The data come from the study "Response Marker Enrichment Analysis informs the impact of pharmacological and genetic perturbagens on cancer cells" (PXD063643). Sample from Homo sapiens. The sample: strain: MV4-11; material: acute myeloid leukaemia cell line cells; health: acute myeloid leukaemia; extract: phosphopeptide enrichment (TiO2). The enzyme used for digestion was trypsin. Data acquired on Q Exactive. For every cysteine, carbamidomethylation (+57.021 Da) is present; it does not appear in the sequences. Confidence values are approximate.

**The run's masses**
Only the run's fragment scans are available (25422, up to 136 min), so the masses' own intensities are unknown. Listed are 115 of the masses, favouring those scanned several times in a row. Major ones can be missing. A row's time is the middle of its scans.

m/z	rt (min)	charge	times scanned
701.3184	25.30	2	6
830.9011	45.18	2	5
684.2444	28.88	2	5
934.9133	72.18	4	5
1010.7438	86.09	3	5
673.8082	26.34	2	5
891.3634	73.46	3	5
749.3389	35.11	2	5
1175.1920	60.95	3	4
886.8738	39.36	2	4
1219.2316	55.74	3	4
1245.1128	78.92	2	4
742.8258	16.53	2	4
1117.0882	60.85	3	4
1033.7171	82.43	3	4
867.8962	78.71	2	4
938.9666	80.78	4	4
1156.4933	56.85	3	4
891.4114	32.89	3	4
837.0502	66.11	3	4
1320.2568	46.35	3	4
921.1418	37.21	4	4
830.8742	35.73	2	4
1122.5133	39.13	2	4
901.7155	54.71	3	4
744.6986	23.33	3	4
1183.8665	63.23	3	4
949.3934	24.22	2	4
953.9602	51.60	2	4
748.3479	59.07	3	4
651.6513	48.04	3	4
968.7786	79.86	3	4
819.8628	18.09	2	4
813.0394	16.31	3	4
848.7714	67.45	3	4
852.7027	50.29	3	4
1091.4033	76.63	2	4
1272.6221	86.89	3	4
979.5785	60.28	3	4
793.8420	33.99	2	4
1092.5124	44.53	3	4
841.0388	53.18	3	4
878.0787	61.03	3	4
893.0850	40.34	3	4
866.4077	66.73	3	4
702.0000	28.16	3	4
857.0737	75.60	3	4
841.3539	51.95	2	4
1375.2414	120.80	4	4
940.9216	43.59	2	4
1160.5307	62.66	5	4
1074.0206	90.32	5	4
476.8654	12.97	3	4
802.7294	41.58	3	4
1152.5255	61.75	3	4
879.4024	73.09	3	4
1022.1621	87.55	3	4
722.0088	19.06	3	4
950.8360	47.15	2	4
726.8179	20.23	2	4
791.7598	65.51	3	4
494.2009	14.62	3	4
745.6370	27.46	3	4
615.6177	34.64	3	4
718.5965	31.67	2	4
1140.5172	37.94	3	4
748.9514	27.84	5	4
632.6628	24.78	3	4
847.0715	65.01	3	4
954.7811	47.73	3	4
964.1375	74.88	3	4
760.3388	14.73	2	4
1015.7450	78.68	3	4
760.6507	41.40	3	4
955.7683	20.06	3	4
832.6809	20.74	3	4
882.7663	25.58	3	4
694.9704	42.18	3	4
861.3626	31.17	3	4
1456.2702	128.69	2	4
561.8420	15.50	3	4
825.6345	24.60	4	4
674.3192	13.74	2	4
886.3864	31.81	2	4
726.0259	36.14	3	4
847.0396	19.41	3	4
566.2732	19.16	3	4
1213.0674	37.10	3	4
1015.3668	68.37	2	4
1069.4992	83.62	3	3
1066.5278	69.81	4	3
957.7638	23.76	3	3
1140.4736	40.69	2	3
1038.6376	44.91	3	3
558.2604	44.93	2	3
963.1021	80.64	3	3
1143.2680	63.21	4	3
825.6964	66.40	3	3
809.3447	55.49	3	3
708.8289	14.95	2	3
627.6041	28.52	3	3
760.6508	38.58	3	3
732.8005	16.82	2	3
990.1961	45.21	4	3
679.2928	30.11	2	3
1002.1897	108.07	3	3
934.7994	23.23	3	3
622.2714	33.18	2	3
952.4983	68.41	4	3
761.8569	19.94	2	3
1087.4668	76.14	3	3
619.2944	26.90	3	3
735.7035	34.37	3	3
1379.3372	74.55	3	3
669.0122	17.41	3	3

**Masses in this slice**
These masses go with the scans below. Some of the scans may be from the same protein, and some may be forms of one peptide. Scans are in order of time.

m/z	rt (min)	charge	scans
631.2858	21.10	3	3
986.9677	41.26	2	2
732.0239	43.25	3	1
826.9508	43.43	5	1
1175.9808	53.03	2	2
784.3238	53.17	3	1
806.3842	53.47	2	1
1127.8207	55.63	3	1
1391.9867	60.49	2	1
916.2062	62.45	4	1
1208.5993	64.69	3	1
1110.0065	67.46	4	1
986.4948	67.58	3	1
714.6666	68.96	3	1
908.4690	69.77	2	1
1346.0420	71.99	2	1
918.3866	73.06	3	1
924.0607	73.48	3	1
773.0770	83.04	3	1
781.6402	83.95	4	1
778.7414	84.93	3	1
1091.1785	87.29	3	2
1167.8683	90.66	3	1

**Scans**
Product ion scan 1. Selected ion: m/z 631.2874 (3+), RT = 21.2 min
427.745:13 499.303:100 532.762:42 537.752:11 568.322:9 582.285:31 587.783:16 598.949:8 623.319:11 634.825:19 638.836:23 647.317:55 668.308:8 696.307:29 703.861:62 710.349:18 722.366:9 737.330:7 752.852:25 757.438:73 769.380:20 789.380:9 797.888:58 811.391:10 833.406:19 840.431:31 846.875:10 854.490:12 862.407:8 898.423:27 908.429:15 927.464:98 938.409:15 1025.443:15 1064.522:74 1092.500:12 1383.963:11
Fragment annotation: y4 (499.303) | y6 (737.330) | y8 (938.409) | y9 (1025.443) | y12^2 (696.307) | y13^2 (752.852) | y15^2 (846.875) | y5-98 (568.322) | y8-98 (840.431) | y9-98 (927.464) | y10-98 (1064.522) | y10-98^2 (532.762) | y12-98^2 (647.317) | y13-98^2 (703.861) | y14-98^2 (769.380) | y15-98^2 (797.888) | y16-98^2 (833.406)
Best hit: AGAGMITQHSSNAS[Phospho]PINR (prob. 99%)

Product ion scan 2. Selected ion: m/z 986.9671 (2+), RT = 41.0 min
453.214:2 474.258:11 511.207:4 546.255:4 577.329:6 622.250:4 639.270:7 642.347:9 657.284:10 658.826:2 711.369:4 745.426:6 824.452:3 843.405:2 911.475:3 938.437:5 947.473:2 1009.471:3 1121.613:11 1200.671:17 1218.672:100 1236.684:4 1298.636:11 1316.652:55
Fragment annotation: y4 (474.258) | y6 (642.347) | y9 (1009.471) | y12 (1316.652) | y12^2 (658.826) | b7 (657.284) | y7-98 (711.369) | y8-98 (824.452) | y9-98 (911.475) | y11-98 (1121.613) | y12-98 (1218.672) | y12-18 (1298.636) | b7-18 (639.270)
Best hit: ADSGPTQPPLSLS[Phospho]PAPETK (prob. 85%)

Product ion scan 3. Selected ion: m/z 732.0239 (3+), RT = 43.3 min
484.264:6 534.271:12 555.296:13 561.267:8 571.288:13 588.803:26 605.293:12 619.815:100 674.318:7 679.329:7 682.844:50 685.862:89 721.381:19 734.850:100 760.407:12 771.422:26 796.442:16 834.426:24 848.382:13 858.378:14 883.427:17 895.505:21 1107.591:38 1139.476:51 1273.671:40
Fragment annotation: y4 (484.264) | y5 (555.296) | y7 (796.442) | y8 (895.505) | y10 (1107.591) | y13^2 (734.850) | y16^2 (883.427) | y11-98^2 (588.803) | y12-98 (1273.671) | y13-98^2 (685.862) | y14-98^2 (721.381) | y16-98^2 (834.426)
Best hit: TVVEPEAPPS[Phospho]PDVLQAATHR (prob. 99%)

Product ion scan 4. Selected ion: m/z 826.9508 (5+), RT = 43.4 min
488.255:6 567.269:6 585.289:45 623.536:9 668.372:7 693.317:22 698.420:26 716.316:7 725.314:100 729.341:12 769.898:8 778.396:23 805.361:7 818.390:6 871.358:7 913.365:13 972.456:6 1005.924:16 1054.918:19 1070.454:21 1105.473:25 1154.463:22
Fragment annotation: y5 (585.289) | y7 (729.341) | y16^2 (913.365) | y19^2 (1054.918) | y22^2 (1154.463) | y19-98^2 (1005.924) | y22-98^2 (1105.473)
Best hit: FSPFLQTAEDNTQDEVAGAPADHHGPS[Phospho]DEEQGSPPEDK via the M+1 peak (prob. 35%); FSPFLQTAEDNTQDEVAGAPADHHGPSDEEQGS[Phospho]PPEDK via the M+1 peak (prob. 20%)

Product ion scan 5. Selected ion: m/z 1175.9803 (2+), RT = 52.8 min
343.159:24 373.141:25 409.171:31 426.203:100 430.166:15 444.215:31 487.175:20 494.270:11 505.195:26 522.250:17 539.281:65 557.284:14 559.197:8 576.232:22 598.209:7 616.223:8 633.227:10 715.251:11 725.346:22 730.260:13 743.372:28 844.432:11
Fragment annotation: y5 (505.195) | y6 (576.232) | b3 (343.159) | b4 (444.215) | b5 (557.284) | b6 (743.372) | b7 (844.432) | y4-18 (430.166) | y5-18 (487.175) | y6-17 (559.197) | y8-18 (730.260) | b4-18 (426.203) | b5-18 (539.281) | internal EGDA (373.141)
Best hit: DNLTLWTSENQGDEGDAGEGEN (prob. 90%)

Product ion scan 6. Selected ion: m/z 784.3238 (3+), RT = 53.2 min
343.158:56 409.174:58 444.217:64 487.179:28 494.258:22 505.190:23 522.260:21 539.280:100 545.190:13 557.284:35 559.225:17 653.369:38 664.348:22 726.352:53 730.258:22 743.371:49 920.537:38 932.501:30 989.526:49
The same neutral mass as scan 5, in a different charge state and at about the same time. Recurring here: scan 5's b3, b4, b5, b6 and y5.
Fragment annotation: y5 (505.190) | b3 (343.158) | b4 (444.217) | b5 (557.284) | b6 (743.371) | y5-18 (487.179) | y8-18 (730.258) | b5-18 (539.280) | b6-17 (726.352)
Best hit: DNLTLWTSENQGDEGDAGEGEN (prob. 60%)

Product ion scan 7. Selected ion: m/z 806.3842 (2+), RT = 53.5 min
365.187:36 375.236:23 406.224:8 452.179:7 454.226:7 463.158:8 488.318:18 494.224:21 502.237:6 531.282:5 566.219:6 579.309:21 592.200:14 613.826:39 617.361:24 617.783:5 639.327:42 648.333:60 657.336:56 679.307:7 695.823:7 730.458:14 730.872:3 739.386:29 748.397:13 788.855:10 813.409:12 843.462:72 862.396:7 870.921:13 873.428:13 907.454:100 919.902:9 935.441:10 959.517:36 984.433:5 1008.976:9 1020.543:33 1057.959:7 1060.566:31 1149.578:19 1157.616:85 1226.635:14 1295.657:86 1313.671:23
Fragment annotation: y3 (375.236) | y4 (488.318) | y5 (617.361) | y6 (730.458) | y8 (959.517) | y9 (1060.566) | y10 (1157.616) | y10^2 (579.309) | y11-98 (1226.635) | y11-98^2 (613.826) | y12-98 (1313.671) | y12-98^2 (657.336) | b5-98 (454.226)
Best hit: SLSS[Phospho]PTDNLELSLR (prob. 98%)

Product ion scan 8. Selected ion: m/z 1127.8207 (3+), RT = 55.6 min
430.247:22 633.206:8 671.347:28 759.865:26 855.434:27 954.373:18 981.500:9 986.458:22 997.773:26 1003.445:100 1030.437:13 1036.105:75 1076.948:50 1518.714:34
Fragment annotation: y3 (430.247) | y6 (671.347) | y8 (855.434) | b9 (1030.437)
Best hit: LYPPGDEEEAELADSSGLYHEGS[Phospho]PSPGSPWK (prob. 40%); LYPPGDEEEAELADSSGLY[Phospho]HEGSPSPGSPWK (prob. 5%); LYPPGDEEEAELADS[Phospho]SGLYHEGSPSPGSPWK (prob. 5%); LYPPGDEEEAELADSS[Phospho]GLYHEGSPSPGSPWK (prob. 5%)

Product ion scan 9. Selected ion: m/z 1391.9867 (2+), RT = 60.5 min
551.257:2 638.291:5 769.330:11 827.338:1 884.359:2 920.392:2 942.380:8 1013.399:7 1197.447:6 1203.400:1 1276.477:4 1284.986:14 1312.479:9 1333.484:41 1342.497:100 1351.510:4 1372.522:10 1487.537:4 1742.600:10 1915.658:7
Fragment annotation: none
Best hit: no confident match

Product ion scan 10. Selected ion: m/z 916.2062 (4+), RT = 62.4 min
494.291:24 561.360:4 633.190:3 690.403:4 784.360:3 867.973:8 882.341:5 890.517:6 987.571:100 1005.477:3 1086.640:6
Fragment annotation: y5 (561.360) | y6 (690.403) | y8 (890.517) | y9 (987.571) | y9^2 (494.291) | y10 (1086.640)
Best hit: TAS[Phospho]PLPLRPDAPVEKS[Phospho]PEETATQVPSLESLTLK (prob. 35%); TAS[Phospho]PLPLRPDAPVEKSPEET[Phospho]ATQVPSLESLTLK (prob. 5%)

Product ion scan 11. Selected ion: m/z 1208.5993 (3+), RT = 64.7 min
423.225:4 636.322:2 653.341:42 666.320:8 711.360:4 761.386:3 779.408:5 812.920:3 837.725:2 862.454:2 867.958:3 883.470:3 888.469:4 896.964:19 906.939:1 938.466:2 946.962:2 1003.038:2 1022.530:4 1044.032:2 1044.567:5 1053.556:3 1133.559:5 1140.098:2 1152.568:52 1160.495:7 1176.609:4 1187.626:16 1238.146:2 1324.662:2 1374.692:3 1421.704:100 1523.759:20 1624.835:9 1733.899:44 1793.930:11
Fragment annotation: y5 (653.341) | y10 (1152.568) | y12 (1324.662) | y13 (1421.704) | y13^2 (711.360) | b6 (666.320) | b7 (779.408) | b9 (1022.530) | y5-17 (636.322) | y23-98^2 (1187.626) | b7-18 (761.386) | b10-18 (1133.559) | b15-98 (1624.835) | b15-98^2 (812.920) | b17-98^2 (896.964) | b22-18^2 (1176.609)
Best hit: ESQLAHIKDEPPPLS[Phospho]PAPLTPATPSSLDPFFSR via the M+1 peak (prob. 85%); ESQLAHIKDEPPPLSPAPLT[Phospho]PATPSSLDPFFSR via the M+1 peak (prob. 5%)

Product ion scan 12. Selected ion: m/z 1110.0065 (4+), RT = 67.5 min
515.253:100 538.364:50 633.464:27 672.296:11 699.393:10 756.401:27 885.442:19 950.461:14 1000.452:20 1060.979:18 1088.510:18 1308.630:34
Fragment annotation: y4 (515.253) | y7 (756.401) | y8 (885.442) | y9 (1000.452) | b8 (950.461) | y24-98^2 (1308.630)
Best hit: SCELFSIIDVDADQEPSQS[Phospho]PPRSEAVLQQEDEGALPENR via the M+1 peak (prob. 40%); SCELFSIIDVDADQEPSQSPPRS[Phospho]EAVLQQEDEGALPENR via the M+1 peak (prob. 10%); SCELFSIIDVDADQEPS[Phospho]QSPPRSEAVLQQEDEGALPENR via the M+1 peak (prob. 10%)

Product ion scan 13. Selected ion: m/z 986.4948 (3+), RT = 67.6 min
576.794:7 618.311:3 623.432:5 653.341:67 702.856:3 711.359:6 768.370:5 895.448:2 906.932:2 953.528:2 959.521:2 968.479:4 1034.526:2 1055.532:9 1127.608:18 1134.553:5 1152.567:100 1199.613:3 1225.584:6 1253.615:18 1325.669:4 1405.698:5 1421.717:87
Fragment annotation: y5 (653.341) | y6 (768.370) | y8 (968.479) | y9 (1055.532) | y10 (1152.567) | y10^2 (576.794) | y11 (1253.615) | y13 (1421.717) | y13^2 (711.359) | b11 (1225.584) | y10-18 (1134.553) | y11-18^2 (618.311) | y13-17^2 (702.856) | b9-98 (959.521) | b11-98 (1127.608)
Best hit: IKDEPPPLS[Phospho]PAPLTPATPSSLDPFFSR (prob. 85%)

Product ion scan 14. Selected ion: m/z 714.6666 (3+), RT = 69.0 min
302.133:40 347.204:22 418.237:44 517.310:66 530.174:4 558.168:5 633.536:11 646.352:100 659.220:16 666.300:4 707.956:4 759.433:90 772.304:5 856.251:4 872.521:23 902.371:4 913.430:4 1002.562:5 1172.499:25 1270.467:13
Fragment annotation: y3 (347.204) | y4 (418.237) | y5 (517.310) | y6 (646.352) | y7 (759.433) | y8 (872.521) | b3 (302.133) | b11 (1270.467) | b11-98 (1172.499)
Best hit: SVDLVTDS[Phospho]DEEILEVATAR (prob. 45%); SVDLVT[Phospho]DSDEEILEVATAR (prob. 35%); S[Phospho]VDLVTDSDEEILEVATAR (prob. 5%)

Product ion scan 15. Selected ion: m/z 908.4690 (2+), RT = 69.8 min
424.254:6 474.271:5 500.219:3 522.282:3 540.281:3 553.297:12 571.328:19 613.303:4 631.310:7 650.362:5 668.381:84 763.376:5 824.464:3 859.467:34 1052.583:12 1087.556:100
Fragment annotation: y4 (474.271) | y5 (571.328) | y6 (668.381) | y8 (824.464) | y10 (1052.583) | b5-98 (424.254) | b6-98 (553.297)
Best hit: LGS[Phospho]IAEIDLGVPPPVMK (prob. 90%)

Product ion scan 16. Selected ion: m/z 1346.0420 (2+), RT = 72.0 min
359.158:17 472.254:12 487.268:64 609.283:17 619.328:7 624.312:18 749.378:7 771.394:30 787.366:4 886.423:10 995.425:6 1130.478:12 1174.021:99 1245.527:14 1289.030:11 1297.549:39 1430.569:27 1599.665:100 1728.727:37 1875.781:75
Fragment annotation: y4 (487.268) | y5 (624.312) | y6 (771.394) | y7 (886.423) | y9 (1130.478) | y10 (1245.527) | y14-98 (1599.665) | y15-98 (1728.727) | y16-98 (1875.781) | y21-98^2 (1174.021) | internal PGGFLF (619.328)
Best hit: DMPGGFLFEGLS[Phospho]DDEDDFHPNTR (prob. 90%)

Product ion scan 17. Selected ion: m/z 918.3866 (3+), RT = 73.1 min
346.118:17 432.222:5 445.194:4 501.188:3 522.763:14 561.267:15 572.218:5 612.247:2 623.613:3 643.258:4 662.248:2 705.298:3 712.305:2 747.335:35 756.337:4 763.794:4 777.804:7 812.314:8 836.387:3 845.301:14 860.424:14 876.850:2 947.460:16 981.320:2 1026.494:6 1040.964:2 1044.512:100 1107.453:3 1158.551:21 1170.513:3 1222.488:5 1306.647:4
Fragment annotation: y3 (432.222) | y4 (561.267) | y5 (747.335) | y6 (860.424) | y7 (947.460) | y8 (1044.512) | y8^2 (522.763) | y9 (1158.551) | b4 (445.194) | b7 (836.387) | y8-18 (1026.494) | b6-18 (705.298)
Best hit: TEDVMFISDNES[Phospho]FNPSLWEEQR (prob. 45%); TEDVMFIS[Phospho]DNESFNPSLWEEQR (prob. 45%)

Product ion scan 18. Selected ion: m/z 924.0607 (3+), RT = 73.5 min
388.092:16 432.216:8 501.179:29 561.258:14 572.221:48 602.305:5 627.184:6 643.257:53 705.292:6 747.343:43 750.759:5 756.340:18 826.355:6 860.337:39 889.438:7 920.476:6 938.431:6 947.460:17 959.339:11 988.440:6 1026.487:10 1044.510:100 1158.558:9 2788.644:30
Fragment annotation: y3 (432.216) | y4 (561.258) | y5 (747.343) | y7 (947.460) | y8 (1044.510) | y9 (1158.558) | y8-18 (1026.487)
Best hit: TEDVM[Oxidation]FISDNES[Phospho]FNPSLWEEQR via the M+1 peak (prob. 40%); T[Phospho]EDVM[Oxidation]FISDNESFNPSLWEEQR via the M+1 peak (prob. 25%); TEDVM[Oxidation]FIS[Phospho]DNESFNPSLWEEQR via the M+1 peak (prob. 20%)

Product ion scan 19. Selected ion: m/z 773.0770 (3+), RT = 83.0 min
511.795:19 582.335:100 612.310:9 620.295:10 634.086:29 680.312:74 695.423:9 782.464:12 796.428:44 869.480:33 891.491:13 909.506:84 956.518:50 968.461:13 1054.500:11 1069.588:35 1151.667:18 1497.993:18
Fragment annotation: y5 (680.312) | y9 (1054.500) | b9 (796.428) | b10 (909.506) | y5-98 (582.335) | y6-98 (695.423) | y7-98 (782.464) | y8-98 (869.480) | y9-98 (956.518) | y10-98 (1069.588) | b10-18 (891.491)
Best hit: LLGPSAAADILQLSSSLPLQS[Phospho]R (prob. 90%)

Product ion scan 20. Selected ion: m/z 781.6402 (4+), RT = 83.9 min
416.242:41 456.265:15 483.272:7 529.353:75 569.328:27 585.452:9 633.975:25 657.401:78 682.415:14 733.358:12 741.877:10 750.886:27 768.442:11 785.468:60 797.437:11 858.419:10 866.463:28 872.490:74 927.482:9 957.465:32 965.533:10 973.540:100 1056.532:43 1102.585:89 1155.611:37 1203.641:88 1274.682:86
Fragment annotation: y4 (529.353) | y5 (657.401) | y6 (785.468) | y7 (872.490) | y8 (973.540) | y9 (1102.585) | y10 (1203.641) | y11 (1274.682) | y13^2 (750.886) | b6 (569.328) | b7 (682.415) | b8 (797.437) | b9 (957.465) | b10 (1056.532) | b11 (1155.611) | y6-17 (768.442) | y13-18^2 (741.877)
Best hit: LGVADIIDCVVLTSS[Phospho]PEATETSQQLQLR (prob. 65%); LGVADIIDCVVLTS[Phospho]SPEATETSQQLQLR (prob. 20%); LGVADIIDCVVLT[Phospho]SSPEATETSQQLQLR (prob. 15%)

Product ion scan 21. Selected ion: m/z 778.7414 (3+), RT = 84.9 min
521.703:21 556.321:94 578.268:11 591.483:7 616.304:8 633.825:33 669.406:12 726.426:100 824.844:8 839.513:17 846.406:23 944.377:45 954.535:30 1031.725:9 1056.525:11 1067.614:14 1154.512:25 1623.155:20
Fragment annotation: y5 (556.321) | y6 (669.406) | y7 (726.426) | y8 (839.513) | y9 (954.535) | y10 (1067.614) | b9 (944.377) | b11 (1154.512) | b9-98 (846.406) | b11-98 (1056.525)
Best hit: T[Phospho]PDSPPTPAPLLLDLGIPVGQR (prob. 45%); TPDS[Phospho]PPTPAPLLLDLGIPVGQR (prob. 25%); TPDSPPT[Phospho]PAPLLLDLGIPVGQR (prob. 20%)

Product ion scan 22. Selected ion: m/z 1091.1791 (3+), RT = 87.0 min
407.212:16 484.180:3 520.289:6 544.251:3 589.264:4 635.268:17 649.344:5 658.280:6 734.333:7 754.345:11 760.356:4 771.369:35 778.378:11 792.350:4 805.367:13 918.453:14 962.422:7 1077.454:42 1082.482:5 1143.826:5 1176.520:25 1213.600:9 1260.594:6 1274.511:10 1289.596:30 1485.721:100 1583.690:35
Fragment annotation: y3 (407.212) | y4 (520.289) | y5 (649.344) | y6 (778.378) | y10 (1274.511) | y13 (1583.690) | y13^2 (792.350) | b4 (544.251) | b5 (658.280) | b6 (771.369) | y6-18 (760.356) | y8-98 (962.422) | y9-98 (1077.454) | y10-98 (1176.520) | y11-98 (1289.596) | y13-98 (1485.721) | b6-17 (754.345) | internal PSSFTD (635.268)
Best hit: WVEENIPSSFTDVALPVLVDS[Phospho]DEEIMTR (prob. 90%)

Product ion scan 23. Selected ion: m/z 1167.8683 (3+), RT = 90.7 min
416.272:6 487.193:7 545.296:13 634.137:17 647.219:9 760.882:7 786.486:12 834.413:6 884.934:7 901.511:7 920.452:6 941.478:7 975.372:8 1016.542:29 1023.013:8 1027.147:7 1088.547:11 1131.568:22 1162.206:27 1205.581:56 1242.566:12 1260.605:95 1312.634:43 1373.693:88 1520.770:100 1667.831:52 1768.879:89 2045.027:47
Fragment annotation: y4 (545.296) | y6 (786.486) | y7 (901.511) | y8 (1016.542) | y9 (1131.568) | y10 (1260.605) | y11 (1373.693) | y12 (1520.770) | y12^2 (760.882) | y13 (1667.831) | y13^2 (834.413) | y14 (1768.879) | y14^2 (884.934) | y15^2 (941.478) | y16 (2045.027) | y16^2 (1023.013) | y17^2 (1088.547) | y19^2 (1205.581) | y21^2 (1312.634) | b5-17 (487.193) | b6-17 (647.219) | b9-18 (975.372) | p-17^3 (1162.206)
Best hit: QFGGNCDVDVSFMYLTFFLEDDDKLEQIR (prob. 99%)

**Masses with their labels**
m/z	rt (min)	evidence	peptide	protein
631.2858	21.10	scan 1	AGAGMITQHSSNAS[Phospho]PINR	SLTM
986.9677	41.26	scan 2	ADSGPTQPPLSLS[Phospho]PAPETK	SEC16A
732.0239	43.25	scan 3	TVVEPEAPPS[Phospho]PDVLQAATHR	PHRF1
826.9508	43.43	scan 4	FSPFLQTAEDNTQDEVAGAPADHHGPS[Phospho]DEEQGSPPEDK via the M+1 peak (only a guess)	RREB1, if the peptide is right
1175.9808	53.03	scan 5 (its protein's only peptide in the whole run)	DNLTLWTSENQGDEGDAGEGEN	YWHAB (rests on one peptide)
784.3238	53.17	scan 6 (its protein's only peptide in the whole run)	DNLTLWTSENQGDEGDAGEGEN (uncertain)	YWHAB, if the peptide is right (rests on one peptide)
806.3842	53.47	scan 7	SLSS[Phospho]PTDNLELSLR	GIT1
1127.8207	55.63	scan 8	LYPPGDEEEAELADSSGLYHEGS[Phospho]PSPGSPWK (only a guess)	NFATC2IP, if the peptide is right
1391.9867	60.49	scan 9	unknown	-
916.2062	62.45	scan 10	TAS[Phospho]PLPLRPDAPVEKS[Phospho]PEETATQVPSLESLTLK (only a guess)	CHD8, if the peptide is right
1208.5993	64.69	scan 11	ESQLAHIKDEPPPLS[Phospho]PAPLTPATPSSLDPFFSR via the M+1 peak (site uncertain)	HUWE1
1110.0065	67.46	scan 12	SCELFSIIDVDADQEPSQS[Phospho]PPRSEAVLQQEDEGALPENR via the M+1 peak (only a guess)	SLX4, if the peptide is right
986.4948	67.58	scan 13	IKDEPPPLS[Phospho]PAPLTPATPSSLDPFFSR	HUWE1
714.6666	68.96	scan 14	SVDLVTDS[Phospho]DEEILEVATAR (site uncertain)	NFATC2IP
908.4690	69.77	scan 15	LGS[Phospho]IAEIDLGVPPPVMK	SRRT
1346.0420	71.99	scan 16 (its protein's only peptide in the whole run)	DMPGGFLFEGLS[Phospho]DDEDDFHPNTR	UBL7 (rests on one peptide)
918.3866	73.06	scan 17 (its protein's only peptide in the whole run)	TEDVMFISDNES[Phospho]FNPSLWEEQR (site uncertain)	ERBIN (rests on one peptide)
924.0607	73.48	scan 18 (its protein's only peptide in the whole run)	TEDVM[Oxidation]FISDNES[Phospho]FNPSLWEEQR via the M+1 peak (site uncertain)	ERBIN (rests on one peptide)
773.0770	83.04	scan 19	LLGPSAAADILQLSSSLPLQS[Phospho]R	HUWE1
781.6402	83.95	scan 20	LGVADIIDCVVLTSS[Phospho]PEATETSQQLQLR (site uncertain)	NFATC2IP
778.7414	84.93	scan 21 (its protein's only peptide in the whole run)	T[Phospho]PDSPPTPAPLLLDLGIPVGQR (site uncertain)	MAP3K11 (rests on one peptide)
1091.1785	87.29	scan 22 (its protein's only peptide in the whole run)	WVEENIPSSFTDVALPVLVDS[Phospho]DEEIMTR	TMEM87B (rests on one peptide)
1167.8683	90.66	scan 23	QFGGNCDVDVSFMYLTFFLEDDDKLEQIR	WARS1

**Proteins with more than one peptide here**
- Scans 11, 13 and 19: 3 peptides of E3 ubiquitin-protein ligase HUWE1 (HUWE1, Q7Z6Z7). These scans cover residues 2580-2601 and 3905-3937 of its 4374 residues.
- Scans 14 and 20: 2 peptides of NFATC2-interacting protein (NFATC2IP, Q8NCF5). These scans cover residues 47-65 and 324-351 of its 419 residues. Scan 8 may belong here too.